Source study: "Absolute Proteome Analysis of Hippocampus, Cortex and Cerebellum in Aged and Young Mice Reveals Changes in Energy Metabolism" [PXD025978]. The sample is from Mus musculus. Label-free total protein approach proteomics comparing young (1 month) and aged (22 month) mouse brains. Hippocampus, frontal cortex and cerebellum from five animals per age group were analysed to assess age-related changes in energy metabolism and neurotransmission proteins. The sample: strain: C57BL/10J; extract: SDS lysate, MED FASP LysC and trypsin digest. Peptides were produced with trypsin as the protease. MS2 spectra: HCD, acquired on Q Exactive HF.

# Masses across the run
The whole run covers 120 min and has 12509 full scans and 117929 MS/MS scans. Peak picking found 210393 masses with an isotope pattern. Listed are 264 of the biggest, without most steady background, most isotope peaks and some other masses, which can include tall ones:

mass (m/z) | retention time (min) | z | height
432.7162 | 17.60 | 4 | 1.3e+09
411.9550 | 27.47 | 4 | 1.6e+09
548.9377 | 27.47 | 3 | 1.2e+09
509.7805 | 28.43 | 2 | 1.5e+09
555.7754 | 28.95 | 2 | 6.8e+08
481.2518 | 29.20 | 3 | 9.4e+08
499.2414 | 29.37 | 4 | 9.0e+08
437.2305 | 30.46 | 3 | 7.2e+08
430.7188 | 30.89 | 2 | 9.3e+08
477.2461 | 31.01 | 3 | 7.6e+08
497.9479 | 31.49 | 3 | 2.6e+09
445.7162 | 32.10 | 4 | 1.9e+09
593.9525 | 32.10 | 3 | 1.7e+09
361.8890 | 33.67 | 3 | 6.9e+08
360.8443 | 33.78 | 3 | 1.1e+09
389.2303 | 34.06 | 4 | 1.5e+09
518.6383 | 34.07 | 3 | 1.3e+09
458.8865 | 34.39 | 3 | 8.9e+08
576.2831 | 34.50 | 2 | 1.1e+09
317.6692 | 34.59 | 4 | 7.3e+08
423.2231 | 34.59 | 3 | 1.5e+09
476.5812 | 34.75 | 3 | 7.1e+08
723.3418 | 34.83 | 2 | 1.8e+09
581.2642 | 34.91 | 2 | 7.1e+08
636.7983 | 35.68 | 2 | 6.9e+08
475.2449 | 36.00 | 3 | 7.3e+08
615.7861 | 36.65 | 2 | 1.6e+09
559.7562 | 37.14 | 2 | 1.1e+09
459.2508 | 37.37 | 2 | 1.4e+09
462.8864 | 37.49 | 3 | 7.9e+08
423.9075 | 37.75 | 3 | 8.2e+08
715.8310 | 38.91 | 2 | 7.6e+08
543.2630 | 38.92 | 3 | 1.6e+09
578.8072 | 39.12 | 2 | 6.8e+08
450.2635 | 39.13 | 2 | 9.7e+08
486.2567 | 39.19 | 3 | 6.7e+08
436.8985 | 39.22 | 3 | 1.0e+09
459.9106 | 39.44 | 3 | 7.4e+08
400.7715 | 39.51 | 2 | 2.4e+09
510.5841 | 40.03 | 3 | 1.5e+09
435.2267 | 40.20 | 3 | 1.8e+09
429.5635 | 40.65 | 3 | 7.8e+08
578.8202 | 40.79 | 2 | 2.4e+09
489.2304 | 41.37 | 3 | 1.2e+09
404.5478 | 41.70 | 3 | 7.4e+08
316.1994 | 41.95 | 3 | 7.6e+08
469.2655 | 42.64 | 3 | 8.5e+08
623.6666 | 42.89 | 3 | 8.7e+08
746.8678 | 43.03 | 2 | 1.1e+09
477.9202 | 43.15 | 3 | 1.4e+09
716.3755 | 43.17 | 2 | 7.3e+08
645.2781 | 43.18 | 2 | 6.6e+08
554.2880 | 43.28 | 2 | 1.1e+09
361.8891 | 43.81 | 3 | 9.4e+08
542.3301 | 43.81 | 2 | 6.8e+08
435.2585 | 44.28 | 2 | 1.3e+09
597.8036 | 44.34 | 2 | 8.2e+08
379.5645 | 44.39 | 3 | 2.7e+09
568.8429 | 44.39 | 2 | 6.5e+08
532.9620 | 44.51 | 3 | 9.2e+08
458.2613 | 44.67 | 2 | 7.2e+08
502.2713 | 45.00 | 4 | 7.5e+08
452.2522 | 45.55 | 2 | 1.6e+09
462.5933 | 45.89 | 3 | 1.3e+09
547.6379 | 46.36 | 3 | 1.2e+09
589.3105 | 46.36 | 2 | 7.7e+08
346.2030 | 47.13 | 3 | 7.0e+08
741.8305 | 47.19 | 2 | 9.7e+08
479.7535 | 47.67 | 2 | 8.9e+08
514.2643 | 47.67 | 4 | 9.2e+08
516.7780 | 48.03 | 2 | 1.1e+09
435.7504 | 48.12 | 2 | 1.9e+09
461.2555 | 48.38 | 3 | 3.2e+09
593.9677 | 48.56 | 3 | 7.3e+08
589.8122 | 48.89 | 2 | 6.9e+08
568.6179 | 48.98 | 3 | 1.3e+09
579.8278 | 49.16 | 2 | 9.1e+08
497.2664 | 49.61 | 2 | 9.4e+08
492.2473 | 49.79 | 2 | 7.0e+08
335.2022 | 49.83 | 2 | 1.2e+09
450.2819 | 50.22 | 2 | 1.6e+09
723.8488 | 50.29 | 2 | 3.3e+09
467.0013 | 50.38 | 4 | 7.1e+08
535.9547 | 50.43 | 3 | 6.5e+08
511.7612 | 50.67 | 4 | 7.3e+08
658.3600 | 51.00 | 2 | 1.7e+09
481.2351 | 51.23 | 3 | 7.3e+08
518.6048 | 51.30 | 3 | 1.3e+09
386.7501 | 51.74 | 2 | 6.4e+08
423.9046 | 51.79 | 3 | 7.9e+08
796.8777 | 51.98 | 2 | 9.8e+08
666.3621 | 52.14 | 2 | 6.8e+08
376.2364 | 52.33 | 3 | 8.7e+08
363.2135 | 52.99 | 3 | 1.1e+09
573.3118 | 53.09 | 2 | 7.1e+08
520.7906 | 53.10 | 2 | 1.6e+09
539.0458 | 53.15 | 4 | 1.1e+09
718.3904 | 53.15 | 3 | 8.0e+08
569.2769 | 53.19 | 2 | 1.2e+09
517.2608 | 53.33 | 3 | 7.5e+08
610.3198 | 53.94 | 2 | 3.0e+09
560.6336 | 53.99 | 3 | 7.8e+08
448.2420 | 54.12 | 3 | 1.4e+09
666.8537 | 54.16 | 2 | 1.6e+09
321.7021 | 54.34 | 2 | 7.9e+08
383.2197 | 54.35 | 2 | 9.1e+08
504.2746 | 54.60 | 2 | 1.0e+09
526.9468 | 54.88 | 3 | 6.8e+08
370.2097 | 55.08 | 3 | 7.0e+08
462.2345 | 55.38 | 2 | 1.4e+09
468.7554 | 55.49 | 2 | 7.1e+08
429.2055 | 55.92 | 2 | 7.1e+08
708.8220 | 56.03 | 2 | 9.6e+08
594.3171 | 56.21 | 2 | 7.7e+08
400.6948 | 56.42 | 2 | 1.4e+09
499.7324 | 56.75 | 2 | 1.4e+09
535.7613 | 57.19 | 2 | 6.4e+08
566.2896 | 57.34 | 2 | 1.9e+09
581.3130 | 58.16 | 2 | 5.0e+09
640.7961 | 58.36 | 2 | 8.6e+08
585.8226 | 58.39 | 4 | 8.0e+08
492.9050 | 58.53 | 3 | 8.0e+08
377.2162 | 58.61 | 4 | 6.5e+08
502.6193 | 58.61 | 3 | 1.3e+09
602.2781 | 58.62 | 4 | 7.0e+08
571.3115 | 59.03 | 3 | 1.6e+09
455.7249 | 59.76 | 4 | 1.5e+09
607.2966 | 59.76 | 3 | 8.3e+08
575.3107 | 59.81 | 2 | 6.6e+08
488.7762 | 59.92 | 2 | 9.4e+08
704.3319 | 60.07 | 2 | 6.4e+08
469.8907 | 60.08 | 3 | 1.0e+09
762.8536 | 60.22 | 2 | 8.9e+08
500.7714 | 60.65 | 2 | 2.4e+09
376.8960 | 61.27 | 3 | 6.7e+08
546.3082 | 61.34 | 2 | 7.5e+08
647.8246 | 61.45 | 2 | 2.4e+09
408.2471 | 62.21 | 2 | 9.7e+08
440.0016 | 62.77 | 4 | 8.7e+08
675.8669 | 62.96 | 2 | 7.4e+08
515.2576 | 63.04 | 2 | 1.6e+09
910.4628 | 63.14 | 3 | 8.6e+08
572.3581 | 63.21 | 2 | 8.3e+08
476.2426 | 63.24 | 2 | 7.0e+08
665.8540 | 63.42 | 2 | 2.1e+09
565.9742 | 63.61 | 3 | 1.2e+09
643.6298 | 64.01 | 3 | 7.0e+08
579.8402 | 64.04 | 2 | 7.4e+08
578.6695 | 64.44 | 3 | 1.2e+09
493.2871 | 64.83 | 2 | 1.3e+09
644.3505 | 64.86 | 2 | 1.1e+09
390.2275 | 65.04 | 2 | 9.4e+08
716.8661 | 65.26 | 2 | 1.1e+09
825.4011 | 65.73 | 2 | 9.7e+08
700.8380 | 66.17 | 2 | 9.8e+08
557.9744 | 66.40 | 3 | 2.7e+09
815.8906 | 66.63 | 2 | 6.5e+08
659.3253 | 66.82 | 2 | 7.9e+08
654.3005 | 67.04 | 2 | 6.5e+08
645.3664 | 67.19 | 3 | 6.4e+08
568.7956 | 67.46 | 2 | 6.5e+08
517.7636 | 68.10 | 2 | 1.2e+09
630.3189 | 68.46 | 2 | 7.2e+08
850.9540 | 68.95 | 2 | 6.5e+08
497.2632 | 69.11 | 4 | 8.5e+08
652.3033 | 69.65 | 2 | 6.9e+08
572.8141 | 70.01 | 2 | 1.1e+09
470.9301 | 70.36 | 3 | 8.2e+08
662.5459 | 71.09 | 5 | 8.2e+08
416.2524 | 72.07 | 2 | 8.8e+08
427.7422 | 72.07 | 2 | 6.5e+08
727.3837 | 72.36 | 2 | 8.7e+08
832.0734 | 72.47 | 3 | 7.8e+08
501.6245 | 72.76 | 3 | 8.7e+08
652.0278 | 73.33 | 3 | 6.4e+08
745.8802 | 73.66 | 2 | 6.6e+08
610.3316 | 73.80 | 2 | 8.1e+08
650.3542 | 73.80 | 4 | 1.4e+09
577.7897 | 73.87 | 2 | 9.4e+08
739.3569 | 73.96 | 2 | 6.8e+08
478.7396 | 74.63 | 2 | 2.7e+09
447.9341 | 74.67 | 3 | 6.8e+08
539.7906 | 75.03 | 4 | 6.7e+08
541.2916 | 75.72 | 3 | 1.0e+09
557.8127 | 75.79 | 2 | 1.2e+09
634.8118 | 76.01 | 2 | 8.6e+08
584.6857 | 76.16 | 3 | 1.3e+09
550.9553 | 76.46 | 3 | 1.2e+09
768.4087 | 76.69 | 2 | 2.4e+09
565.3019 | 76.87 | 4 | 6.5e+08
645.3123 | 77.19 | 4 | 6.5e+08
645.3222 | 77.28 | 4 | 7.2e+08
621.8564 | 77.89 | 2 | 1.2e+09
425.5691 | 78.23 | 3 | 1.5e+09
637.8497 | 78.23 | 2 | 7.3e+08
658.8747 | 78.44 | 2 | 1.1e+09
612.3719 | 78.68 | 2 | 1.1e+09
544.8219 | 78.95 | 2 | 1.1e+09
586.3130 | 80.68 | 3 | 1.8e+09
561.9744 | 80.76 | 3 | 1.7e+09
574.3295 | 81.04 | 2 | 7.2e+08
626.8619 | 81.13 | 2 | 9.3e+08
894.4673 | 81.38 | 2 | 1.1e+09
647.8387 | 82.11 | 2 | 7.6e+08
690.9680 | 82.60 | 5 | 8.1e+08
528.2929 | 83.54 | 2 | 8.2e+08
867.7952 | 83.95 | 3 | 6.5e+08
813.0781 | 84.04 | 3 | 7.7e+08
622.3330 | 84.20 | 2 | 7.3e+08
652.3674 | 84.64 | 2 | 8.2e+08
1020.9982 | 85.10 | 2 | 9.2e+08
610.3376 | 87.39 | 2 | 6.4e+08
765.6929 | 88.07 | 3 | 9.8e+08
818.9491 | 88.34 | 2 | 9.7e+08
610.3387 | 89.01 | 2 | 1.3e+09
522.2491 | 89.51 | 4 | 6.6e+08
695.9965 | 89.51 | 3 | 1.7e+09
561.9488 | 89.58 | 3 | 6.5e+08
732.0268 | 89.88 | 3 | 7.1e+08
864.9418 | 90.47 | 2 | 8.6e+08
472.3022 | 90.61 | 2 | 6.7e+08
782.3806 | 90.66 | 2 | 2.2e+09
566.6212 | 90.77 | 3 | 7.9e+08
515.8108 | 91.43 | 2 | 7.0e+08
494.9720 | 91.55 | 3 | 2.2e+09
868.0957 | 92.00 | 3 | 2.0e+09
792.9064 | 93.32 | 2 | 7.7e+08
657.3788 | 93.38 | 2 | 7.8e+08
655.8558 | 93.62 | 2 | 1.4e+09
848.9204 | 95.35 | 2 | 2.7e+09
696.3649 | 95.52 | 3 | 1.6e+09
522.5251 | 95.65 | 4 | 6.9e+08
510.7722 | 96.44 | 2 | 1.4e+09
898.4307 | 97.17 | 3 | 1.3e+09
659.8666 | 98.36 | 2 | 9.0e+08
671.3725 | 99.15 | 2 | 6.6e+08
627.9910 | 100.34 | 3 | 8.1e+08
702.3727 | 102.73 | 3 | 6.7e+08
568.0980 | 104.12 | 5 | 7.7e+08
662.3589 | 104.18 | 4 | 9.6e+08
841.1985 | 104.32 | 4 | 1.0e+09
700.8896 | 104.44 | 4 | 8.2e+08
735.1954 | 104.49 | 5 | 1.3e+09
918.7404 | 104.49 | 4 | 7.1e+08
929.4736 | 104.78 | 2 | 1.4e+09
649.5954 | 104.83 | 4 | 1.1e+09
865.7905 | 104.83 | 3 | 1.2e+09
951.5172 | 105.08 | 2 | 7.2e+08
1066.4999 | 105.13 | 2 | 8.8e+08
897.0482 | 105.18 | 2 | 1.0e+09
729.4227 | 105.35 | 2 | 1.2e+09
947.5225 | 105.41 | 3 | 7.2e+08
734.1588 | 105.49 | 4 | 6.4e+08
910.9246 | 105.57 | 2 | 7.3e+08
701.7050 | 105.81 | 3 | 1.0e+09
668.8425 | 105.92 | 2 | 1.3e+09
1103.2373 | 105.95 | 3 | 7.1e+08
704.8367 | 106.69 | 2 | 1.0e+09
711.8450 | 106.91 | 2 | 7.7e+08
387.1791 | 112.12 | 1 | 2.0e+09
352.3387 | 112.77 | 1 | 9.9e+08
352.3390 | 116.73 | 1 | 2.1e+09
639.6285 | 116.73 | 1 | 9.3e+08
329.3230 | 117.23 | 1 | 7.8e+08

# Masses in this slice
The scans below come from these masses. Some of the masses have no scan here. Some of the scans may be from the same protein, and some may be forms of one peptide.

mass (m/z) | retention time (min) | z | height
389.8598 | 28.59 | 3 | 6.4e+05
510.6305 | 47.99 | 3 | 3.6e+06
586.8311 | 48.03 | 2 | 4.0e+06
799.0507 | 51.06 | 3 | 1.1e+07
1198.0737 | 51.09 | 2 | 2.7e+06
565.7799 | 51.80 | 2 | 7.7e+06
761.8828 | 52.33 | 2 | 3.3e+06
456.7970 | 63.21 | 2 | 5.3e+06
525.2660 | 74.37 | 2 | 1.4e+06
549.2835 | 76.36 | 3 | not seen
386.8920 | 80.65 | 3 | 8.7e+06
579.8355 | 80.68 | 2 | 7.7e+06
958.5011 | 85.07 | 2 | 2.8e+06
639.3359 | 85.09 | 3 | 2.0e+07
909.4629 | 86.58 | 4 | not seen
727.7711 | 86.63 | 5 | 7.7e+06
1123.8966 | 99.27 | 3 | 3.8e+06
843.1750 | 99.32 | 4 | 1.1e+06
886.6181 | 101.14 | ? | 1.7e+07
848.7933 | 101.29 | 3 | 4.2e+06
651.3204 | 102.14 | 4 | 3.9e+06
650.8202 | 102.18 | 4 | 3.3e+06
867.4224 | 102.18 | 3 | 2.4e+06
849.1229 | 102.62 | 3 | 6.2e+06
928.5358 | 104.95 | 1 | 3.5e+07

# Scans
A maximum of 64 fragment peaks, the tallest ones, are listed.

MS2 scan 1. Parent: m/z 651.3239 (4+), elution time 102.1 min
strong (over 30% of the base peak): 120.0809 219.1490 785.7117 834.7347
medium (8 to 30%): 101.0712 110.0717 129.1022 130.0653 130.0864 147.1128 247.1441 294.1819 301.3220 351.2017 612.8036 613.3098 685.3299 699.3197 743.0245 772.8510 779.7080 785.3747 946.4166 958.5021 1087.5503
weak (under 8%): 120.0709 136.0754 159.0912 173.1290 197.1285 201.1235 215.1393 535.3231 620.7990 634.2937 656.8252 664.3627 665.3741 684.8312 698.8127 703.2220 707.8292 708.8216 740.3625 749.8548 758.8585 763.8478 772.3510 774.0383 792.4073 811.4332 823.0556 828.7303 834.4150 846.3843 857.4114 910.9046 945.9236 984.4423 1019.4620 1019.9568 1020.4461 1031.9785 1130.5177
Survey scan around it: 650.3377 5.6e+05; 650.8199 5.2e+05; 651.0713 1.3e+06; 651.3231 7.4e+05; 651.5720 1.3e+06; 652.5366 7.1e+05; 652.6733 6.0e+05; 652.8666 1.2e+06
Sequences that fit:
#1 VFQERINCLEGSHEFFEAIGFK picked at isotope +2 | 98%
From: UBX domain-containing protein 6 (Ubxn6, Q99PL6)
Peak assignments: 120.0809 -> imm(F) | 785.7117 -> y20 3+ iso1 | 219.1490 -> a2 | 147.1128 -> y1 | 110.0717 -> imm(H) | 351.2017 -> y3 | 129.1022 -> y1-H2O | 958.5021 -> y8 | 613.3098 -> y10 2+ iso1 | 1087.5503 -> y9 | 130.0864 -> y1-NH3 | 785.3747 -> y20 3+ | 247.1441 -> b2 | 294.1819 -> y2 | 685.3299 -> y12 2+ iso1 | 612.8036 -> y10 2+ | 101.0712 -> imm(Q) | 811.4332 -> y7 | 535.3231 -> y5 | 684.8312 -> y12 2+ | 664.3627 -> y6 | 857.4114 -> y15 2+

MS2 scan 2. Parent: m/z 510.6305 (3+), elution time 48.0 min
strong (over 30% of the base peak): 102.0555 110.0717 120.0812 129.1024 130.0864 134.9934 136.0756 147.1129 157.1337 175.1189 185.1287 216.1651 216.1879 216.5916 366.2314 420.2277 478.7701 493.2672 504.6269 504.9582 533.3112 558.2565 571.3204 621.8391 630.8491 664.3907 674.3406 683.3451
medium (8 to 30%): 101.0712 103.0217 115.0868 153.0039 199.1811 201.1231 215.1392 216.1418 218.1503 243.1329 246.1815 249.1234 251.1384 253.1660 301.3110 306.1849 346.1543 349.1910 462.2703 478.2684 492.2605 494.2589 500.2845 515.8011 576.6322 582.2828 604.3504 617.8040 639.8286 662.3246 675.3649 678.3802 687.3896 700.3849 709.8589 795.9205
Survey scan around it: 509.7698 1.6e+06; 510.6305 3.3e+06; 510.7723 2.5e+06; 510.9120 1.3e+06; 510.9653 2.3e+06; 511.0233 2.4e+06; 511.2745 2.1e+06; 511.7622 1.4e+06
Sequences that fit:
#1 LRTEAVERLSSLR | 99%
From: UBX domain-containing protein 6 (Ubxn6, Q99PL6)
Peak assignments: 630.8491 -> y11 2+ | 175.1189 -> y1 | 621.8391 -> b11 2+ | 504.9582 -> precursor-NH3 3+ | 571.3204 -> b5 | 102.0555 -> imm(E) | 504.6269 -> precursor-H2O 3+ | 366.2314 -> y6 2+ | 253.1660 -> b2-NH3 | 515.8011 -> y9 2+ | 462.2703 -> y4 | 700.3849 -> y12-NH3 2+ | 678.3802 -> b12 2+ | 500.2845 -> b4 | 478.2684 -> b8 2+
Likely interfering peptide: ALAGHGGSRQLTESAAIACVK [z=4] - 147.1129 -> y1 | 185.1287 -> b2 | 246.1815 -> y2 | 349.1910 -> y3 | 420.2277 -> y4 | 533.3112 -> y5 | 604.3504 -> y6

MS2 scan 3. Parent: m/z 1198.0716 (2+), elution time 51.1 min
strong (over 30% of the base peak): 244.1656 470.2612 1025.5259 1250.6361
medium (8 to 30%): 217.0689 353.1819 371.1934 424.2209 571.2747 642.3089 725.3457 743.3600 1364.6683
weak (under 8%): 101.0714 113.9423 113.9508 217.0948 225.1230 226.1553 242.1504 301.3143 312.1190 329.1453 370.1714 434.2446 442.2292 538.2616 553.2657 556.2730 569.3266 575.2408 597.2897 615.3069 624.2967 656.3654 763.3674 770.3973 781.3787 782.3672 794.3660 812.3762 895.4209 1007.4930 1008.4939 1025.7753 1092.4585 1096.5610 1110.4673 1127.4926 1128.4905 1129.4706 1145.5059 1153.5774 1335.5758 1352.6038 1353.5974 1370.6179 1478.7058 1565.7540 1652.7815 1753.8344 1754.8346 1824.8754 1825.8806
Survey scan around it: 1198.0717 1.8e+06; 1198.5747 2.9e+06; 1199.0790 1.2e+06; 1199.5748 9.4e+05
Sequences that fit:
#1 ELQAEATSSNNPGAPGTNSVPEPK | 99%
From: UBX domain-containing protein 6 (Ubxn6, Q99PL6)
Peak assignments: 1025.5259 -> y10 | 470.2612 -> y4 | 1250.6361 -> y13 | 244.1656 -> y2 | 353.1819 -> b3-H2O | 571.2747 -> b5 | 642.3089 -> b6 | 424.2209 -> b4-H2O | 371.1934 -> b3 | 725.3457 -> b7-H2O | 1364.6683 -> y14 | 743.3600 -> b7 | 553.2657 -> b5-H2O | 1153.5774 -> y12 | 1652.7815 -> y17 | 1096.5610 -> y11 | 569.3266 -> y5 | 1128.4905 -> b11-NH3 | 656.3654 -> y6 | 1008.4939 -> y10-NH3 | 1565.7540 -> y16 | 1754.8346 -> y18 iso1 | 1353.5974 -> b14-NH3 | 1478.7058 -> y15 | 770.3973 -> y7 | 624.2967 -> b6-H2O | 1370.6179 -> b14 | 1145.5059 -> b11 | 442.2292 -> b4 | 812.3762 -> b8-H2O | 101.0714 -> imm(Q) | 1127.4926 -> b11-H2O | 1825.8806 -> y19 iso1 | 556.2730 -> internal PGTNSV | 329.1453 -> internal QAE | 242.1504 -> internal LQ | 225.1230 -> b2-H2O | 1753.8344 -> y18 | 1352.6038 -> b14-H2O | 226.1553 -> y2-H2O | 370.1714 -> internal PGTN | 1824.8754 -> y19

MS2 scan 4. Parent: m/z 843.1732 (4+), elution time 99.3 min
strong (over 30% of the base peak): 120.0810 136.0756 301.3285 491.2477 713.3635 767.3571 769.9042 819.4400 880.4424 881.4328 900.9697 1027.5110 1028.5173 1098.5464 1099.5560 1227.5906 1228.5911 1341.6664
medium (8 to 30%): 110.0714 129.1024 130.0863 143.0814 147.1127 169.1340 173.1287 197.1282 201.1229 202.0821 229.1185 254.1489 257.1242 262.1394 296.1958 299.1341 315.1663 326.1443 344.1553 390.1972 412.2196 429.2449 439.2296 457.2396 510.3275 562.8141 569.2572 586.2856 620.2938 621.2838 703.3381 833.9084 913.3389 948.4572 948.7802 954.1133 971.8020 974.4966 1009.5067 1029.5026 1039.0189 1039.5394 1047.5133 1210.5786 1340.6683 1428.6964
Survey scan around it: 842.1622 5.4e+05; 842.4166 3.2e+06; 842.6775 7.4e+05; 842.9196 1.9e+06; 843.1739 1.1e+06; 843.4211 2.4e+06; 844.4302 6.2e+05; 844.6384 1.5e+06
Sequences that fit:
#1 VTLPVPDQEGQEEFYVLGEDARAQPQNLAR | 90%
From: UBX domain-containing protein 6 (Ubxn6, Q99PL6)
Peak assignments: 713.3635 -> y13 2+ | 1228.5911 -> b22-NH3 2+ | 769.9042 -> y14 2+ | 120.0810 -> imm(F) | 819.4400 -> y15 2+ | 136.0756 -> imm(Y) | 900.9697 -> y16 2+ | 562.8141 -> y10 2+ | 201.1229 -> b2 | 974.4966 -> y17 2+ | 510.3275 -> b5 | 296.1958 -> b3-H2O | 954.1133 -> y25 3+ | 1039.0189 -> y18 2+ | 173.1287 -> a2
Likely interfering peptide: AANSLEAFIFETQDK [z=2] - 143.0814 -> b2 | 147.1127 -> y1 | 257.1242 -> b3 | 262.1394 -> y2 | 344.1553 -> b4 | 390.1972 -> y3 | 457.2396 -> b5 | 491.2477 -> y4 | 586.2856 -> b6 | 767.3571 -> y6 | 880.4424 -> y7 | 1027.5110 -> y8 | 1098.5464 -> y9 | 1227.5906 -> y10 | 1340.6683 -> y11

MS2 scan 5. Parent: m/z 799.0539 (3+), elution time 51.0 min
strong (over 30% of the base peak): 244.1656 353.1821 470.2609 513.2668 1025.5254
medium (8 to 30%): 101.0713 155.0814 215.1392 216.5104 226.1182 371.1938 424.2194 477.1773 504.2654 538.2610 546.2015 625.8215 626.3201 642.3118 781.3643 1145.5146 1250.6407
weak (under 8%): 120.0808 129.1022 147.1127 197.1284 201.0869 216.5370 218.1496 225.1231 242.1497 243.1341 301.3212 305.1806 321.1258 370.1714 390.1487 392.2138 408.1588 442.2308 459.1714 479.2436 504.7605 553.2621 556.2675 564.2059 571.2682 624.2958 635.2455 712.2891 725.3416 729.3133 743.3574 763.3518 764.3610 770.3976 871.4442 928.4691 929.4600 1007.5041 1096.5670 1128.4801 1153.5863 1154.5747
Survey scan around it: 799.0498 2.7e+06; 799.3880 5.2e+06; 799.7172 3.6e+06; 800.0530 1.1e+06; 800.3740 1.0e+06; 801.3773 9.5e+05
The same neutral mass as scan 3, at another charge and at about the same time. Shared peaks include that scan's b11, y2, y4, y7, y10, y11, y12 and y13.
Sequences that fit:
#1 ELQAEATSSNNPGAPGTNSVPEPK | 99%
From: UBX domain-containing protein 6 (Ubxn6, Q99PL6)
Peak assignments: 1025.5254 -> y10 | 513.2668 -> y10 2+ | 470.2609 -> y4 | 244.1656 -> y2 | 353.1821 -> b3-H2O | 626.3201 -> y13 2+ iso1 | 1250.6407 -> y13 | 625.8215 -> y13 2+ | 155.0814 -> internal PG | 226.1182 -> internal PGA | 215.1392 -> a2 | 101.0713 -> imm(Q) | 424.2194 -> b4-H2O | 371.1938 -> b3 | 1145.5146 -> b11 | 504.2654 -> y10-H2O 2+ | 642.3118 -> b6 | 1153.5863 -> y12 | 225.1231 -> b2-H2O | 928.4691 -> y9 | 1007.5041 -> y10-H2O | 1096.5670 -> y11 | 553.2621 -> b5-H2O | 147.1127 -> y1 | 442.2308 -> b4 | 725.3416 -> b7-H2O | 571.2682 -> b5 | 129.1022 -> y1-H2O | 1128.4801 -> b11-NH3 | 504.7605 -> y10-NH3 2+ | 743.3574 -> b7 | 242.1497 -> internal LQ | 243.1341 -> b2 | 201.0869 -> internal AE | 770.3976 -> y7 | 197.1284 -> internal VP | 624.2958 -> b6-H2O | 370.1714 -> internal PGTN | 871.4442 -> y8

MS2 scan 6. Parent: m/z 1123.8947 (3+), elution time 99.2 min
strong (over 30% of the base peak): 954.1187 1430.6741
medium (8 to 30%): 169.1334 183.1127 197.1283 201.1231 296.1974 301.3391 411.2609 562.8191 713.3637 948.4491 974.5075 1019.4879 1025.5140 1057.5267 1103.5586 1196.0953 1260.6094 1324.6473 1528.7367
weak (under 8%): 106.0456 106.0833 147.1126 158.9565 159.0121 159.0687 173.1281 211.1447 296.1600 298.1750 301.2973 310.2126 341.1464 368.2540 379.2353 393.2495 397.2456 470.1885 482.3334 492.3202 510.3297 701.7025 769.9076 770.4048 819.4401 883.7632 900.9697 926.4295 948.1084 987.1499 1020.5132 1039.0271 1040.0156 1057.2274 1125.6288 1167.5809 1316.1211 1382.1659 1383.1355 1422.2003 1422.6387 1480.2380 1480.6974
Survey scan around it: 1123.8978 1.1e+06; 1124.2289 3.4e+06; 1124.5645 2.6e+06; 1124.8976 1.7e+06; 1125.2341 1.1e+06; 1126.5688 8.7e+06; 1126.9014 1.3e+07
The same neutral mass as scan 4, at another charge and at about the same time. Recurring here: that scan's b5, y10 2+, y13 2+, y14 2+, y15 2+, y16 2+, y17 2+ and y18 2+.
Sequences that fit:
#1 VTLPVPDQEGQEEFYVLGEDARAQPQNLAR | 99%
From: UBX domain-containing protein 6 (Ubxn6, Q99PL6)
Peak assignments: 1430.6741 -> y25 2+ | 296.1974 -> b3-H2O | 169.1334 -> internal PV-CO | 1196.0953 -> y21 2+ | 1528.7367 -> y27 2+ | 197.1283 -> internal PV | 1324.6473 -> y23 2+ | 183.1127 -> b2-H2O | 1260.6094 -> y22 2+ | 1103.5586 -> y19 2+ | 201.1231 -> b2 | 562.8191 -> y10 2+ | 411.2609 -> b4 | 713.3637 -> y13 2+ | 974.5075 -> y17 2+ | 1039.0271 -> y18 2+ | 310.2126 -> internal LPV | 470.1885 -> internal PDQE | 393.2495 -> b4-H2O | 211.1447 -> internal LP | 900.9697 -> y16 2+ | 492.3202 -> b5-H2O | 770.4048 -> y14 2+ iso1 | 819.4401 -> y15 2+ | 769.9076 -> y14 2+ | 1316.1211 -> y23-NH3 2+ | 341.1464 -> internal PDQ | 482.3334 -> a5 | 1382.1659 -> y24 2+ | 510.3297 -> b5 | 1167.5809 -> y20 2+ | 173.1281 -> a2

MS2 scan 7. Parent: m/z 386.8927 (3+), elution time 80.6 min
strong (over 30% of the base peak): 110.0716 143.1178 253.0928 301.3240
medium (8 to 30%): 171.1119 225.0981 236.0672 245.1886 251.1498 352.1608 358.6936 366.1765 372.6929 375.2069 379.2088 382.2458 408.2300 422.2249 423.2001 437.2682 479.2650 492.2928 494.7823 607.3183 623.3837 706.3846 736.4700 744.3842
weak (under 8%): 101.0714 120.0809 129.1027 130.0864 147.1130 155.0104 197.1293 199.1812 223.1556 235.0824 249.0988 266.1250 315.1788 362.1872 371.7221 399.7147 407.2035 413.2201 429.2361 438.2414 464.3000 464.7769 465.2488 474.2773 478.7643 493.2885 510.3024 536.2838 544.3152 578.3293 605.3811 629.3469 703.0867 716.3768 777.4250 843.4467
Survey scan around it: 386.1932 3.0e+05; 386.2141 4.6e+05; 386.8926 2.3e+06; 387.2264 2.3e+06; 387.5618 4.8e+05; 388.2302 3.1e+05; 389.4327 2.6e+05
Sequences that fit:
#1 AVDHILQHLL | 99%
From: Haloacid dehalogenase-like hydrolase domain-containing protein 2 (Hdhd2, Q3UGR5)
Peak assignments: 110.0716 -> imm(H) | 143.1178 -> a2 | 366.1765 -> internal DHI | 352.1608 -> internal VDH | 492.2928 -> y4-H2O | 379.2088 -> internal LQH | 382.2458 -> y3 | 494.7823 -> y8 2+ | 437.2682 -> y7 2+ | 171.1119 -> b2 | 245.1886 -> y2 | 623.3837 -> y5 | 736.4700 -> y6 | 423.2001 -> b4 | 544.3152 -> y9 2+ | 465.2488 -> internal VDHI | 101.0714 -> imm(Q) | 510.3024 -> y4 | 777.4250 -> b7 | 536.2838 -> b5

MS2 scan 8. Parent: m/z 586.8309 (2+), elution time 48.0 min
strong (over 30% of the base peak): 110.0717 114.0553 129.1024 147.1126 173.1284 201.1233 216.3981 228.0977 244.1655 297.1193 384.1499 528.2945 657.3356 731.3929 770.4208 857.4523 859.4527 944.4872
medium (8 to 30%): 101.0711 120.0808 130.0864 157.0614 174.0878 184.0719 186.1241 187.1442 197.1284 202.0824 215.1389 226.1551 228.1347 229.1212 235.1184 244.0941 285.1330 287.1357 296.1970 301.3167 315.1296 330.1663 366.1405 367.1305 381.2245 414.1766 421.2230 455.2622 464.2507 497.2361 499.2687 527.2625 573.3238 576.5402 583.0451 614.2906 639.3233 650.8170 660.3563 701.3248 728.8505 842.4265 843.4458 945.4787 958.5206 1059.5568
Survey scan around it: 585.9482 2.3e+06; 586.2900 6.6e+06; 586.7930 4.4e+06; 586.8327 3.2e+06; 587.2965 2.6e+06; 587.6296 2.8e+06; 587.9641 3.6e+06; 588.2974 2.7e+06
Sequences that fit:
#1 ITVQASPTLDK | 99%
From: Mitogen-activated protein kinase kinase kinase 10 (Map3k10, Q66L42) (or a close relative)
Peak assignments: 731.3929 -> y7 | 147.1126 -> y1 | 859.4527 -> y8 | 129.1024 -> y1-H2O | 958.5206 -> y9 | 215.1389 -> b2 | 197.1284 -> b2-H2O | 573.3238 -> y5 | 187.1442 -> a2 | 660.3563 -> y6 | 842.4265 -> y8-NH3 | 130.0864 -> y1-NH3 | 421.2230 -> y8-H2O 2+ | 296.1970 -> b3-H2O | 287.1357 -> internal QAS | 101.0711 -> imm(Q) | 330.1663 -> internal TLD

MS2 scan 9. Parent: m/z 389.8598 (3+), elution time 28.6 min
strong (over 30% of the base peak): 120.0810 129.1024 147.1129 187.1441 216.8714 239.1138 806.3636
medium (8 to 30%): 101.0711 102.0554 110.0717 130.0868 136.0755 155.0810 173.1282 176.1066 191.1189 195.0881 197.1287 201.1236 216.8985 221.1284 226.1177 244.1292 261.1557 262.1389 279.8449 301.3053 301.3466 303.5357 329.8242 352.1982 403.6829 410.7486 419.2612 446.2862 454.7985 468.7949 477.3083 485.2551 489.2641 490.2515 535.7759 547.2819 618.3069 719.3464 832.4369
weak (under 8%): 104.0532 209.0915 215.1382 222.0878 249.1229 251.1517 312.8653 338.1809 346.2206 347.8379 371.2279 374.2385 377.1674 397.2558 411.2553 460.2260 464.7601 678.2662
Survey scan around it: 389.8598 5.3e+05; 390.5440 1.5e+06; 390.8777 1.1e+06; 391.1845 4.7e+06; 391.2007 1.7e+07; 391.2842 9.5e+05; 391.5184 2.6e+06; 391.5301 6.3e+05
Sequences that fit:
#1 FTISGDERDK | 99%
From: N-acylethanolamine-hydrolyzing acid amidase (Naaa, Q9D7V9)
Peak assignments: 120.0810 -> imm(F) | 129.1024 -> y1-H2O | 147.1129 -> y1 | 806.3636 -> y7 | 130.0868 -> y1-NH3 | 262.1389 -> y2 | 403.6829 -> y7 2+ | 221.1284 -> a2 | 547.2819 -> y4 | 244.1292 -> y2-H2O | 102.0554 -> imm(E) | 460.2260 -> y8 2+ | 249.1229 -> b2

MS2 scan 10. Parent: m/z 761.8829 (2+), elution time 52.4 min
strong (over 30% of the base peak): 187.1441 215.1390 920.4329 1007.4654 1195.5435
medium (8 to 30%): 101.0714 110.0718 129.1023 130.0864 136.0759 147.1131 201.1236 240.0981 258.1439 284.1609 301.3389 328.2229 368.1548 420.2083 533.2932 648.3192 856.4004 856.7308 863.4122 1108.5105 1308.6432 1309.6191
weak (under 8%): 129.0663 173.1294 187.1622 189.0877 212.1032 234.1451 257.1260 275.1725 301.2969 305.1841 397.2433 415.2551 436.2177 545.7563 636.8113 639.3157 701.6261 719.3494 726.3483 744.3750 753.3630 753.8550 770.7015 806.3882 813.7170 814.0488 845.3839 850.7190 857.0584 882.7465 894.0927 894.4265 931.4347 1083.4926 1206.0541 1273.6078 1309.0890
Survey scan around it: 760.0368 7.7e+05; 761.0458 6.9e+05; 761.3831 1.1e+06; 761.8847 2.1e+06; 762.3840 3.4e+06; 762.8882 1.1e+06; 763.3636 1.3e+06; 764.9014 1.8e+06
Sequences that fit:
#1 TLLSTSGGSADIDASK | 99%
From: Volume-regulated anion channel subunit LRRC8B (Lrrc8b, Q5DU41)
Peak assignments: 215.1390 -> b2 | 187.1441 -> a2 | 1195.5435 -> y13 | 1007.4654 -> y11 | 920.4329 -> y10 | 1108.5105 -> y12 | 129.1023 -> y1-H2O | 147.1131 -> y1 | 863.4122 -> y9 | 420.2083 -> y4 | 533.2932 -> y5 | 328.2229 -> b3 | 130.0864 -> y1-NH3 | 648.3192 -> y6 | 201.1236 -> internal LS | 305.1841 -> y3 | 806.3882 -> y8 | 234.1451 -> y2 | 753.3630 -> precursor-NH3 2+ | 415.2551 -> b4 | 173.1294 -> internal LS-CO | 545.7563 -> y12-H2O 2+ | 397.2433 -> b4-H2O | 189.0877 -> internal ST

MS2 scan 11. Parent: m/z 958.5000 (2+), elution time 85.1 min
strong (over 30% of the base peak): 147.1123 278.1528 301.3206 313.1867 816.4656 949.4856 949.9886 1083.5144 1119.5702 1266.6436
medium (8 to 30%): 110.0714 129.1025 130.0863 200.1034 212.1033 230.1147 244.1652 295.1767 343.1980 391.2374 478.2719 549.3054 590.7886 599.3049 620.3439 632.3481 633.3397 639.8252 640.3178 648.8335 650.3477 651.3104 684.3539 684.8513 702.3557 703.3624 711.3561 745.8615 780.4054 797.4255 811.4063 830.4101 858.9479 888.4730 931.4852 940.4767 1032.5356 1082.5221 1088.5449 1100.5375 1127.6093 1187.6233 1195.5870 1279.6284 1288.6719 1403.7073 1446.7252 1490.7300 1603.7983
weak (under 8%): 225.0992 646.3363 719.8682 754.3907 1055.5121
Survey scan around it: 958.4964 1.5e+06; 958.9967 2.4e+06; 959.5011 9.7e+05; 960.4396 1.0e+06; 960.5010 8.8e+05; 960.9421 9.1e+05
Sequences that fit:
#1 QAILSHFSTDPVAASIMK | 99%
From: UBX domain-containing protein 6 (Ubxn6, Q99PL6)
Peak assignments: 949.9886 -> precursor-NH3 2+ | 816.4656 -> y8 | 313.1867 -> b3 | 147.1123 -> y1 | 949.4856 -> precursor-H2O 2+ | 1119.5702 -> y11 | 1266.6436 -> y12 | 278.1528 -> y2 | 1083.5144 -> b10-NH3 | 200.1034 -> b2 | 129.1025 -> y1-H2O | 1490.7300 -> y14 | 110.0714 -> imm(H) | 478.2719 -> y4 | 745.8615 -> y14 2+ | 1100.5375 -> b10 | 1403.7073 -> y13 | 549.3054 -> y5 | 212.1033 -> internal AAS-H2O | 620.3439 -> y6 | 633.3397 -> b6-NH3 | 1082.5221 -> b10-H2O | 599.3049 -> b11 2+ | 391.2374 -> y3 | 702.3557 -> y13 2+ | 1032.5356 -> y10 | 130.0863 -> y1-NH3 | 858.9479 -> y16 2+ | 648.8335 -> b12 2+ | 780.4054 -> b7-NH3 | 1603.7983 -> y15 | 632.3481 -> b6-H2O | 343.1980 -> internal AASI | 1279.6284 -> b12-NH3 | 230.1147 -> internal AAS | 711.3561 -> b14-NH3 2+ | 684.8513 -> b13 2+ iso1 | 684.3539 -> b13 2+ | 295.1767 -> b3-H2O | 639.8252 -> b12-H2O 2+ | 811.4063 -> b16-NH3 2+ | 590.7886 -> b11-NH3 2+ | 640.3178 -> b12-NH3 2+ | 797.4255 -> b7 | 931.4852 -> y9 | 225.0992 -> internal SH | 754.3907 -> b15-H2O 2+ | 719.8682 -> b14 2+

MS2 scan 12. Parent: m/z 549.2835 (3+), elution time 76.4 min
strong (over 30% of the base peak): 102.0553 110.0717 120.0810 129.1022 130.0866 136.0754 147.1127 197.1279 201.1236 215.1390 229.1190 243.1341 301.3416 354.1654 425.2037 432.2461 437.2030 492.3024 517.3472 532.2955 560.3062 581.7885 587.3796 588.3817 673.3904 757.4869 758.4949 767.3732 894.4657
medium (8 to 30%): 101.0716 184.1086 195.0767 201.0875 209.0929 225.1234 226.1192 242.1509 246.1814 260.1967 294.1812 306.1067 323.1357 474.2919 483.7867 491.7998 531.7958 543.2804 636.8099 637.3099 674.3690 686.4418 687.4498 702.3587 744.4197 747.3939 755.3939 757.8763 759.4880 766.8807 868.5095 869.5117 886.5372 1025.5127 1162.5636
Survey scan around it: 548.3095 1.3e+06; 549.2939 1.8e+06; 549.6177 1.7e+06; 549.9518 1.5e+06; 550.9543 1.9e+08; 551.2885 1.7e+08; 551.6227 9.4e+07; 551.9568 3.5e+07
Sequences that fit:
#1 LEIQHMFDDLRTK | 99%
From: Mitogen-activated protein kinase kinase kinase 10 (Map3k10, Q66L42)
Peak assignments: 147.1127 -> y1 | 120.0810 -> imm(F) | 129.1022 -> y1-H2O | 215.1390 -> a2 | 130.0866 -> y1-NH3 | 110.0717 -> imm(H) | 517.3472 -> y4 | 102.0553 -> imm(E) | 581.7885 -> y9 2+ | 243.1341 -> b2 | 894.4657 -> y7 | 225.1234 -> b2-H2O | 1025.5127 -> y8 | 101.0716 -> imm(Q) | 543.2804 -> precursor-H2O 3+ | 702.3587 -> y11 2+ | 637.3099 -> y10-NH3 2+ | 1162.5636 -> y9 | 757.8763 -> y12-H2O 2+ | 747.3939 -> y6 | 766.8807 -> y12 2+ | 636.8099 -> y10-H2O 2+

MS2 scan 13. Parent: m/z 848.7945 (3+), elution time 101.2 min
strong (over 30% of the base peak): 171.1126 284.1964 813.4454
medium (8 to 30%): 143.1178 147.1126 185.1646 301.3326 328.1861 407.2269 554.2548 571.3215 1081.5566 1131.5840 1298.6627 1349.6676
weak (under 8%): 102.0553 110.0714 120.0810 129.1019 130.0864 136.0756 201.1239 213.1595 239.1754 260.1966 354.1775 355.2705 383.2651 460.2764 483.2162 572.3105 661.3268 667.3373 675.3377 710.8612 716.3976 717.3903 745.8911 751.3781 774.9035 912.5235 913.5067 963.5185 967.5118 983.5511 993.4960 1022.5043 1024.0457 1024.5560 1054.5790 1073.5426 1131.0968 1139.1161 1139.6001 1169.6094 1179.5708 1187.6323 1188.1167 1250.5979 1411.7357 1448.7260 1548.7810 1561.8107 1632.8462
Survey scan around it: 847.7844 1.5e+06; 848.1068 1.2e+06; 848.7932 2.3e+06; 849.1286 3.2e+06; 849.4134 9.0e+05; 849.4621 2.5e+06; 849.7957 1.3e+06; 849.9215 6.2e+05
Sequences that fit:
#1 AVLVDLNGTLHIEDAAVPGAQEALK | 99%
From: Haloacid dehalogenase-like hydrolase domain-containing protein 2 (Hdhd2, Q3UGR5)
Peak assignments: 813.4454 -> y8 | 171.1126 -> b2 | 284.1964 -> b3 | 143.1178 -> a2 | 407.2269 -> y8 2+ | 1081.5566 -> y21 2+ | 185.1646 -> internal VL-CO | 328.1861 -> internal LVD | 554.2548 -> internal PGAQEA | 147.1126 -> y1 | 1298.6627 -> y13 | 716.3976 -> y7 | 912.5235 -> y9 | 110.0714 -> imm(H) | 483.2162 -> internal PGAQE | 1131.0968 -> y22 2+ | 354.1775 -> internal PGAQ | 129.1019 -> y1-H2O | 213.1595 -> internal VL | 1024.5560 -> y20 2+ iso1 | 983.5511 -> y10 | 967.5118 -> y19 2+ | 1187.6323 -> y23 2+ | 383.2651 -> b4 | 1632.8462 -> b16 | 1411.7357 -> y14 | 1054.5790 -> y11 | 1561.8107 -> b15 | 260.1966 -> y2 | 130.0864 -> y1-NH3 | 1169.6094 -> y12 | 1024.0457 -> y20 2+ | 745.8911 -> b14 2+ | 774.9035 -> y15 2+ | 460.2764 -> y4 | 102.0553 -> imm(E) | 355.2705 -> a4 | 1548.7810 -> y15

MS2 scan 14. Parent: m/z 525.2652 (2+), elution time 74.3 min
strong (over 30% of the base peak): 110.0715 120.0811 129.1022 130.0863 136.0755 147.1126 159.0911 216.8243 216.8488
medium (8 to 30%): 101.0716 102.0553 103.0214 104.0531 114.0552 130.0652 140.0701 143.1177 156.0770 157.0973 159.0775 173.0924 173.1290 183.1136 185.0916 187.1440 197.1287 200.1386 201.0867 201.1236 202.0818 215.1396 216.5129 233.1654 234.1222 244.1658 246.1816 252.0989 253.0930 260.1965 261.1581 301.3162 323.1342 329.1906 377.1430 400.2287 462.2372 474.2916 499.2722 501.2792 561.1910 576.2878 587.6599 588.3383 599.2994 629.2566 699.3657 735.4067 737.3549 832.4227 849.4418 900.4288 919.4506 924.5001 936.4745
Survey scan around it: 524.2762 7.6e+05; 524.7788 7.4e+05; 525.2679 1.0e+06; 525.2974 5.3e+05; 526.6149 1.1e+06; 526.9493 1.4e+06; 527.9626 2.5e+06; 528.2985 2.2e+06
Sequences that fit:
#1 [Acetyl]-ASNFNDIVK | 99%
From: Docking protein 5 (Dok5, Q91ZM9) (or a close relative)
Peak assignments: 147.1126 -> y1 | 120.0811 -> imm(F) | 129.1022 -> y1-H2O | 130.0863 -> y1-NH3 | 735.4067 -> y6 | 114.0552 -> b1 | 246.1816 -> y2 | 588.3383 -> y5 | 919.4506 -> y8-NH3 | 474.2916 -> y4 | 377.1430 -> internal FND | 201.0867 -> b2 | 849.4418 -> y7 | 832.4227 -> y7-NH3 | 173.0924 -> a2 | 936.4745 -> y8

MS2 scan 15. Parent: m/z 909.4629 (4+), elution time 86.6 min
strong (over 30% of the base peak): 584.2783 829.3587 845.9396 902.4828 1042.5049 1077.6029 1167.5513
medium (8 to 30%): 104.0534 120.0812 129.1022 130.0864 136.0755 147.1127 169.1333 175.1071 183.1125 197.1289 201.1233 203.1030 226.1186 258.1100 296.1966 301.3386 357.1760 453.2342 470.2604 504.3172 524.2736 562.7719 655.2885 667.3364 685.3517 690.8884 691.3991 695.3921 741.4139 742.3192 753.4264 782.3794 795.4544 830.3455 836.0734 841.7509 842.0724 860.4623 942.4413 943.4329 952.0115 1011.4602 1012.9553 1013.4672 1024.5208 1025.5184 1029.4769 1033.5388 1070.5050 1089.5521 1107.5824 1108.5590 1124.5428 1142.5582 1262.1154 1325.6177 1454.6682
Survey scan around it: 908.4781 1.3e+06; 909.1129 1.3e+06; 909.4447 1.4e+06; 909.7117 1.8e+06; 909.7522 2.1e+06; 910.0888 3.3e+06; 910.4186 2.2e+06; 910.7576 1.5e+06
Compared with scan 4, the neutral mass is about 265.16 Da heavier. Recurring here: scan 4's b2. Shifted by that mass, divided by the ion's charge: scan 4's y10 2+ to 695.3921 (y12 2+ here), y13 2+ to 845.9396 (y15 2+ here), y14 2+ to 902.4828 (y16 2+ here), y15 2+ to 952.0115 (y17 2+ here), y16 2+ to 1033.5388 (y18 2+ here).
Sequences that fit:
#1 VTLPVPDQEGQEEFYVLGEDARAQPQNLARHK | 90%
From: UBX domain-containing protein 6 (Ubxn6, Q99PL6)
Peak assignments: 845.9396 -> y15 2+ | 1042.5049 -> y27 3+ | 902.4828 -> y16 2+ | 952.0115 -> y17 2+ | 136.0755 -> imm(Y) | 296.1966 -> b3-H2O | 147.1127 -> y1 | 130.0864 -> y1-NH3 | 1033.5388 -> y18 2+ | 695.3921 -> y12 2+ | 120.0812 -> imm(F) | 129.1022 -> y1-H2O | 201.1233 -> b2 | 183.1125 -> b2-H2O

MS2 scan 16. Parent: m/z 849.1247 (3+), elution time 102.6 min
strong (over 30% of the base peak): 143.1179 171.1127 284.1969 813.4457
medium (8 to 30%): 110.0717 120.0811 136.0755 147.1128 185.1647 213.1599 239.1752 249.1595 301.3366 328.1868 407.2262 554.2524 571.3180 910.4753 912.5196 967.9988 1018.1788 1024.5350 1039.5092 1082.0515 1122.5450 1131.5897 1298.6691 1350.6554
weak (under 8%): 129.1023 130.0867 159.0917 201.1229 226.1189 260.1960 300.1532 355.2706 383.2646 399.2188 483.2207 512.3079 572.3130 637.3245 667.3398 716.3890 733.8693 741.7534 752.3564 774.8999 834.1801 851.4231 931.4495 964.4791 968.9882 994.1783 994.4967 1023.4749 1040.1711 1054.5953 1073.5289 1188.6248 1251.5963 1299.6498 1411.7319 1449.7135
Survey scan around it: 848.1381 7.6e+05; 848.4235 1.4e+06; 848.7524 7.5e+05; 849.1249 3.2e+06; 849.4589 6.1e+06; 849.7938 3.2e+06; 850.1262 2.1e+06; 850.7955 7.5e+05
Compared with scan 13, the neutral mass is about 0.99 Da heavier. Recurring here: that scan's y7, y8, y8 2+, y9, y11, y13, y14 and y15 2+. Moved by the same mass, divided by the ion's charge: scan 13's y19 2+ to 967.9988, y20 2+ to 1024.5350, y21 2+ to 1082.0515, y22 2+ to 1131.5897.
Sequences that fit:
#1 AVLVDLN[Deamidated]GTLHIEDAAVPGAQEALK | 98%
From: Haloacid dehalogenase-like hydrolase domain-containing protein 2 (Hdhd2, Q3UGR5)
Peak assignments: 813.4457 -> y8 | 171.1127 -> b2 | 284.1969 -> b3 | 143.1179 -> a2 | 407.2262 -> y8 2+ | 1082.0515 -> y21 2+ | 185.1647 -> internal VL-CO | 328.1868 -> internal LVD | 967.9988 -> y19 2+ | 1131.5897 -> y22 2+ | 571.3180 -> y5-NH3 | 147.1128 -> y1 | 1024.5350 -> y20 2+ | 213.1599 -> internal VL | 910.4753 -> y18 2+ | 554.2524 -> internal PGAQEA | 912.5196 -> y9 | 110.0717 -> imm(H) | 1298.6691 -> y13 | 129.1023 -> y1-H2O | 1054.5953 -> y11 | 774.8999 -> y15 2+ | 483.2207 -> internal PGAQE | 130.0867 -> y1-NH3 | 716.3890 -> y7 | 226.1189 -> internal PGA | 1411.7319 -> y14 | 355.2706 -> a4 | 383.2646 -> b4 | 1073.5289 -> y21-NH3 2+ | 260.1960 -> y2

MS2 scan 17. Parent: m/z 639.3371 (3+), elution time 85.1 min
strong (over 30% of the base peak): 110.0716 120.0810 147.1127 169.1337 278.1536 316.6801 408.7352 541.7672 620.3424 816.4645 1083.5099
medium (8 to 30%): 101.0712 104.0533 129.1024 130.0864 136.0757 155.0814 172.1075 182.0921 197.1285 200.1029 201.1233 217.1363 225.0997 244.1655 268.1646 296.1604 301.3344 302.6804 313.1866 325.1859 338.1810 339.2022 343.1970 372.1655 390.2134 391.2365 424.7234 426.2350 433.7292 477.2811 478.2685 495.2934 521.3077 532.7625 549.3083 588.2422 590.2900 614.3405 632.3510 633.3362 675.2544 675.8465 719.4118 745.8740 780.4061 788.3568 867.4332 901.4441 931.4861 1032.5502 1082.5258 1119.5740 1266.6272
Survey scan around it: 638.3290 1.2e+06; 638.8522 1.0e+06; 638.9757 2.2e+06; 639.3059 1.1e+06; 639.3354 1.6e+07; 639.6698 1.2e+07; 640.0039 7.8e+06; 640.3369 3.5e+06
Same neutral mass as scan 11, at another charge and at about the same time. The peaks in common include that scan's y4, y5, y6, y8, y9, y11, y12 and y14 2+.
Sequences that fit:
#1 QAILSHFSTDPVAASIMK | 99%
From: UBX domain-containing protein 6 (Ubxn6, Q99PL6)
Peak assignments: 620.3424 -> y6 | 816.4645 -> y8 | 1083.5099 -> b10-NH3 | 541.7672 -> b10-H2O 2+ | 408.7352 -> y8 2+ | 120.0810 -> imm(F) | 278.1536 -> y2 | 110.0716 -> imm(H) | 316.6801 -> b6-H2O 2+ | 169.1337 -> internal PV-CO | 147.1127 -> y1 | 172.1075 -> a2 | 633.3362 -> precursor-H2O 3+ | 129.1024 -> y1-H2O | 478.2685 -> y4 | 549.3083 -> y5 | 719.4118 -> y7 | 1119.5740 -> y11 | 182.0921 -> b2-H2O | 200.1029 -> b2 | 268.1646 -> internal PVA | 433.7292 -> b8-H2O 2+ | 632.3510 -> b6-H2O | 1266.6272 -> y12 | 104.0533 -> imm(M) | 1082.5258 -> b10-H2O | 931.4861 -> y9 | 390.2134 -> b7-H2O 2+ | 225.0997 -> internal SH | 780.4061 -> b7-NH3 | 590.2900 -> b11-H2O 2+ | 197.1285 -> internal PV | 101.0712 -> a1 | 130.0864 -> y1-NH3 | 495.2934 -> b5-H2O | 372.1655 -> internal SHF | 426.2350 -> internal PVAAS | 296.1604 -> b3-NH3 | 339.2022 -> internal PVAA | 391.2365 -> y3 | 343.1970 -> internal AASI | 745.8740 -> y14 2+ | 313.1866 -> b3 | 867.4332 -> b8-NH3 | 338.1810 -> internal LSH | 201.1233 -> internal LS

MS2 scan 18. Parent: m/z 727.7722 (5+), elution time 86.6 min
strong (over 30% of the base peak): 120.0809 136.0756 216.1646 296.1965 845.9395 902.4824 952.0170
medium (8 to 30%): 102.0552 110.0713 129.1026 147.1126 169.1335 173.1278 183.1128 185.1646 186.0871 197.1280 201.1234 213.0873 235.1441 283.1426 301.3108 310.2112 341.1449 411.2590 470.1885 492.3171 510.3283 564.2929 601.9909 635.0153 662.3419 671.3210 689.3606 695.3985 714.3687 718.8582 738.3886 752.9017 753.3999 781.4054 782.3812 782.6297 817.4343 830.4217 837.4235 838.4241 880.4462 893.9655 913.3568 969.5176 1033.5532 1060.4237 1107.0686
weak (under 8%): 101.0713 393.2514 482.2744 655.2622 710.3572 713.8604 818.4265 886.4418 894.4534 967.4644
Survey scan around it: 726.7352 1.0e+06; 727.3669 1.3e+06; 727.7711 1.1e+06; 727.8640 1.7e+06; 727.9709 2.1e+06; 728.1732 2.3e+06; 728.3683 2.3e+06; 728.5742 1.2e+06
The same neutral mass as scan 15, at another charge and at about the same time. Shared peaks include that scan's b2, y1, y12 2+, y15 2+, y16 2+, y17 2+ and y18 2+.
Sequences that fit:
#1 VTLPVPDQEGQEEFYVLGEDARAQPQNLARHK | 90%
From: UBX domain-containing protein 6 (Ubxn6, Q99PL6)
Peak assignments: 845.9395 -> y15 2+ | 902.4824 -> y16 2+ | 136.0756 -> imm(Y) | 952.0170 -> y17 2+ | 120.0809 -> imm(F) | 296.1965 -> b3-H2O | 510.3283 -> b5 | 601.9909 -> y16 3+ | 169.1335 -> internal PV-CO | 695.3985 -> y12 2+ | 183.1128 -> b2-H2O | 635.0153 -> y17 3+ | 201.1234 -> b2 | 1033.5532 -> y18 2+ | 110.0713 -> imm(H) | 197.1280 -> internal PV | 129.1026 -> y1-H2O | 817.4343 -> y14 2+ | 492.3171 -> b5-H2O | 341.1449 -> internal PDQ | 147.1126 -> y1 | 837.4235 -> y15-NH3 2+ | 173.1278 -> a2 | 470.1885 -> internal PDQE | 753.3999 -> y13 2+ iso1 | 564.2929 -> y15 3+ | 689.3606 -> y18 3+ | 738.3886 -> y19 3+ | 411.2590 -> b4 | 213.0873 -> internal PD | 102.0552 -> imm(E) | 752.9017 -> y13 2+ | 893.9655 -> y16-NH3 2+ | 781.4054 -> y20 3+ | 186.0871 -> internal GQ | 1107.0686 -> y19 2+ | 310.2112 -> internal LPV | 393.2514 -> b4-H2O | 482.2744 -> y8 2+ | 101.0713 -> imm(Q)

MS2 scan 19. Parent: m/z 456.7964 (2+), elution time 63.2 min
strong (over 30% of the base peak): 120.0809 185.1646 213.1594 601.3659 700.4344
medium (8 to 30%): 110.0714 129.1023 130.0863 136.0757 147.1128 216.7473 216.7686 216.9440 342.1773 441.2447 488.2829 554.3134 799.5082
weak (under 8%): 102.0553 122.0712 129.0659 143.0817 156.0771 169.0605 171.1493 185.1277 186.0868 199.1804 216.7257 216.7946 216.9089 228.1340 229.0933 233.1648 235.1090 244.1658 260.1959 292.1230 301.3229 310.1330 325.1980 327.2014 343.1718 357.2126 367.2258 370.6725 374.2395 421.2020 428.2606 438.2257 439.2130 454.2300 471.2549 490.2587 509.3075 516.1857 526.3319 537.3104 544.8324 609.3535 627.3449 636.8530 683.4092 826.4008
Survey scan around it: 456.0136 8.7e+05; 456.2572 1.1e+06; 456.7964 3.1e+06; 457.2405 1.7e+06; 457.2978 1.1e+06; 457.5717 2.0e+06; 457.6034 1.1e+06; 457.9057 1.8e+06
Sequences that fit:
#1 LVVLNNLK | 99%
From: Volume-regulated anion channel subunit LRRC8B (Lrrc8b, Q5DU41)
Peak assignments: 185.1646 -> a2 | 700.4344 -> y6 | 213.1594 -> b2 | 601.3659 -> y5 | 488.2829 -> y4 | 129.1023 -> y1-H2O | 147.1128 -> y1 | 799.5082 -> y7 | 342.1773 -> internal LNN | 441.2447 -> internal VLNN | 130.0863 -> y1-NH3 | 374.2395 -> y3 | 229.0933 -> internal NN | 471.2549 -> y4-NH3 | 683.4092 -> y6-NH3 | 260.1959 -> y2 | 228.1340 -> internal LN | 327.2014 -> internal VLN | 357.2126 -> y3-NH3

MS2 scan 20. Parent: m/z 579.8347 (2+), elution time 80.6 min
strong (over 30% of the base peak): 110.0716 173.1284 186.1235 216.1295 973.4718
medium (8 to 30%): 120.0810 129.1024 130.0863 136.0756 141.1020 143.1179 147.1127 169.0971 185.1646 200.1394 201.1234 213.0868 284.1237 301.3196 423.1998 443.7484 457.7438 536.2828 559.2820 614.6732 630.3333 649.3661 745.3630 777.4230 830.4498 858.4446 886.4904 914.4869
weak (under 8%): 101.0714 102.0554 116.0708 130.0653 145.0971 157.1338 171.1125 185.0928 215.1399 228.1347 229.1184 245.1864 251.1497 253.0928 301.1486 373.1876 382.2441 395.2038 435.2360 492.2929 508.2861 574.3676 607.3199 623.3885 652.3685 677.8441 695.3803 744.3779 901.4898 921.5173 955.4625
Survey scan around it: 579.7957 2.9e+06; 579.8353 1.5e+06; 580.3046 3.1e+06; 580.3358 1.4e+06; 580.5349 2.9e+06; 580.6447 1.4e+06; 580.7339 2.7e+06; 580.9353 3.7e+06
The same neutral mass as scan 7, in a different charge state and at about the same time. Shared peaks include scan 7's b2, b4, b5, b7, y2, y3 and y5.
Sequences that fit:
#1 AVDHILQHLL | 99%
From: Haloacid dehalogenase-like hydrolase domain-containing protein 2 (Hdhd2, Q3UGR5)
Peak assignments: 110.0716 -> imm(H) | 777.4230 -> b7 | 457.7438 -> b8 2+ | 143.1179 -> a2 | 536.2828 -> b5 | 649.3661 -> b6 | 886.4904 -> a8 | 423.1998 -> b4 | 914.4869 -> b8 | 382.2441 -> y3 | 171.1125 -> b2 | 395.2038 -> a4 | 492.2929 -> y4-H2O | 245.1864 -> y2 | 101.0714 -> imm(Q) | 623.3885 -> y5 | 508.2861 -> a5

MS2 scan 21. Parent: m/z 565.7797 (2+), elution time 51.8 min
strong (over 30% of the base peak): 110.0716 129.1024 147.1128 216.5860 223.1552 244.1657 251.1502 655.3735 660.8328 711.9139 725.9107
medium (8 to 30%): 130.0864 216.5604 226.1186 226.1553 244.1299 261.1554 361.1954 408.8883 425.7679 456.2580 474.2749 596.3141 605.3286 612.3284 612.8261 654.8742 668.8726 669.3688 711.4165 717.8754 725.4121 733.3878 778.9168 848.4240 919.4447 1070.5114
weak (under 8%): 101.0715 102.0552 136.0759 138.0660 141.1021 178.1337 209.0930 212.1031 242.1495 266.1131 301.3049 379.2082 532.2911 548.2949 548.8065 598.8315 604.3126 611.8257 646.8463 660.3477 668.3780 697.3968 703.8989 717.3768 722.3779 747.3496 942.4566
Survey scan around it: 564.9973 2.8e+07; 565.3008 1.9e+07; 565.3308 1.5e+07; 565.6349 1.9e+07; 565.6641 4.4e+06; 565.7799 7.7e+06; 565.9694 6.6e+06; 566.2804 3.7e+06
Sequences that fit:
#1 NPADGACLLEK | 90%
From: Ester hydrolase C11orf54 homolog (Q91V76)
Peak assignments: 129.1024 -> y1-H2O | 147.1128 -> y1 | 130.0864 -> y1-NH3 | 605.3286 -> y5 | 848.4240 -> y8 | 919.4447 -> y9 | 733.3878 -> y7 | 212.1031 -> b2 | 266.1131 -> b3-NH3 | 102.0552 -> imm(E)

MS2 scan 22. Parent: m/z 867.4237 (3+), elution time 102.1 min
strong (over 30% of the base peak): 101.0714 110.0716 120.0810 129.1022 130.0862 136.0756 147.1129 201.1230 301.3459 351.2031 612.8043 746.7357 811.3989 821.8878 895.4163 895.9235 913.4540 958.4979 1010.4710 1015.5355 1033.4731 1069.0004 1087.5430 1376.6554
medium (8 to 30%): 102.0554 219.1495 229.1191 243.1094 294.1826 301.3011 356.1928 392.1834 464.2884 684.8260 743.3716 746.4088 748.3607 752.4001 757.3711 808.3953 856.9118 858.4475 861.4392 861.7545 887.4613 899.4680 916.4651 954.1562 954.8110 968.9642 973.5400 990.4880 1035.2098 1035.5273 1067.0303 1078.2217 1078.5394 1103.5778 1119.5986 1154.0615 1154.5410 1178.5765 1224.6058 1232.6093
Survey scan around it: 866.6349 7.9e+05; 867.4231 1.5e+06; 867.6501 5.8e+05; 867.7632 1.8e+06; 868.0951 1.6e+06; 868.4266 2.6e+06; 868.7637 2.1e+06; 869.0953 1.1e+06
Sequences that fit:
#1 VFQERINCLEGSHEFFEAIGFK | 99%
From: UBX domain-containing protein 6 (Ubxn6, Q99PL6)
Peak assignments: 120.0810 -> imm(F) | 147.1129 -> y1 | 110.0716 -> imm(H) | 129.1022 -> y1-H2O | 351.2031 -> y3 | 821.8878 -> b14 2+ | 1069.0004 -> b18 2+ | 958.4979 -> y8 | 1033.4731 -> b17 2+ | 895.9235 -> b15 2+ iso1 | 612.8043 -> y10 2+ | 1087.5430 -> y9 | 1376.6554 -> b12 | 101.0714 -> imm(Q) | 130.0862 -> y1-NH3 | 895.4163 -> b15 2+ | 1232.6093 -> b10 | 748.3607 -> b13-H2O 2+ | 219.1495 -> a2 | 102.0554 -> imm(E) | 861.7545 -> precursor-NH3 3+ | 684.8260 -> y12 2+ | 294.1826 -> y2 | 887.4613 -> b7 | 464.2884 -> y4 | 757.3711 -> b13 2+ | 1154.0615 -> b20 2+ | 1103.5778 -> b9 | 1224.6058 -> y10 | 968.9642 -> b16 2+ | 990.4880 -> b8

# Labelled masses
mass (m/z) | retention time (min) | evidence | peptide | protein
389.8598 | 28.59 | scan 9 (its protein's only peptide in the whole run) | FTISGDERDK | Naaa (rests on one peptide)
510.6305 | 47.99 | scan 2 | LRTEAVERLSSLR | Ubxn6
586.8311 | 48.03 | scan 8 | ITVQASPTLDK | Map3k10 (or a close relative)
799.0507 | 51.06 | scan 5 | ELQAEATSSNNPGAPGTNSVPEPK | Ubxn6
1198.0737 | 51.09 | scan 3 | ELQAEATSSNNPGAPGTNSVPEPK | Ubxn6
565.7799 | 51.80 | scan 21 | NPADGACLLEK | Ester hydrolase C11orf54 homolog (Q91V76)
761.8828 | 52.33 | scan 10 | TLLSTSGGSADIDASK | Lrrc8b
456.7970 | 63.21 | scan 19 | LVVLNNLK | Lrrc8b
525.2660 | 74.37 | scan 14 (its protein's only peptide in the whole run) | [Acetyl]-ASNFNDIVK | Dok5 (or a close relative) (rests on one peptide)
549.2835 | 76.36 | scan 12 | LEIQHMFDDLRTK | Map3k10
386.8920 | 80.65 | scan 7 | AVDHILQHLL | Hdhd2
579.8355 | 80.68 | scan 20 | AVDHILQHLL | Hdhd2
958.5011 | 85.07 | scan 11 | QAILSHFSTDPVAASIMK | Ubxn6
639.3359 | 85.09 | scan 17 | QAILSHFSTDPVAASIMK | Ubxn6
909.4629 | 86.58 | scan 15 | VTLPVPDQEGQEEFYVLGEDARAQPQNLARHK | Ubxn6
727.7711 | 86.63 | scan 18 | VTLPVPDQEGQEEFYVLGEDARAQPQNLARHK | Ubxn6
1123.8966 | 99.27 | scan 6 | VTLPVPDQEGQEEFYVLGEDARAQPQNLAR | Ubxn6
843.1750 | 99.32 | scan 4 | VTLPVPDQEGQEEFYVLGEDARAQPQNLAR | Ubxn6
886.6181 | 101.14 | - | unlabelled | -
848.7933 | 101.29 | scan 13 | AVLVDLNGTLHIEDAAVPGAQEALK | Hdhd2
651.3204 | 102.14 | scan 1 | VFQERINCLEGSHEFFEAIGFK picked at isotope +2 | Ubxn6
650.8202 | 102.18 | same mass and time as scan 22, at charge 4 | VFQERINCLEGSHEFFEAIGFK | Ubxn6
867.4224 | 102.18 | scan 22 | VFQERINCLEGSHEFFEAIGFK | Ubxn6
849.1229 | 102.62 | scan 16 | AVLVDLN[Deamidated]GTLHIEDAAVPGAQEALK | Hdhd2
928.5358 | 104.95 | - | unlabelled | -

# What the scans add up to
- Scans 1, 2, 3, 4, 5, 6, 11, 15, 17, 18 and 22: 6 peptides of UBX domain-containing protein 6 (Ubxn6, Q99PL6). These scans cover residues 86-109, 143-160, 203-224, 226-257 and 306-318 of its 442 residues.
- Scans 7, 13, 16 and 20: 2 peptides of Haloacid dehalogenase-like hydrolase domain-containing protein 2 (Hdhd2, Q3UGR5). These scans cover residues 9-33 and 250-259 of its 259 residues.
- Scans 8 and 12: 2 peptides of Mitogen-activated protein kinase kinase kinase 10 (Map3k10, Q66L42). These scans cover residues 382-394 and 484-494 of its 940 residues. 1 of the peptides could also come from a close relative.
- Scans 10 and 19: 2 peptides of Volume-regulated anion channel subunit LRRC8B (Lrrc8b, Q5DU41). These scans cover residues 188-203 and 575-582 of its 803 residues.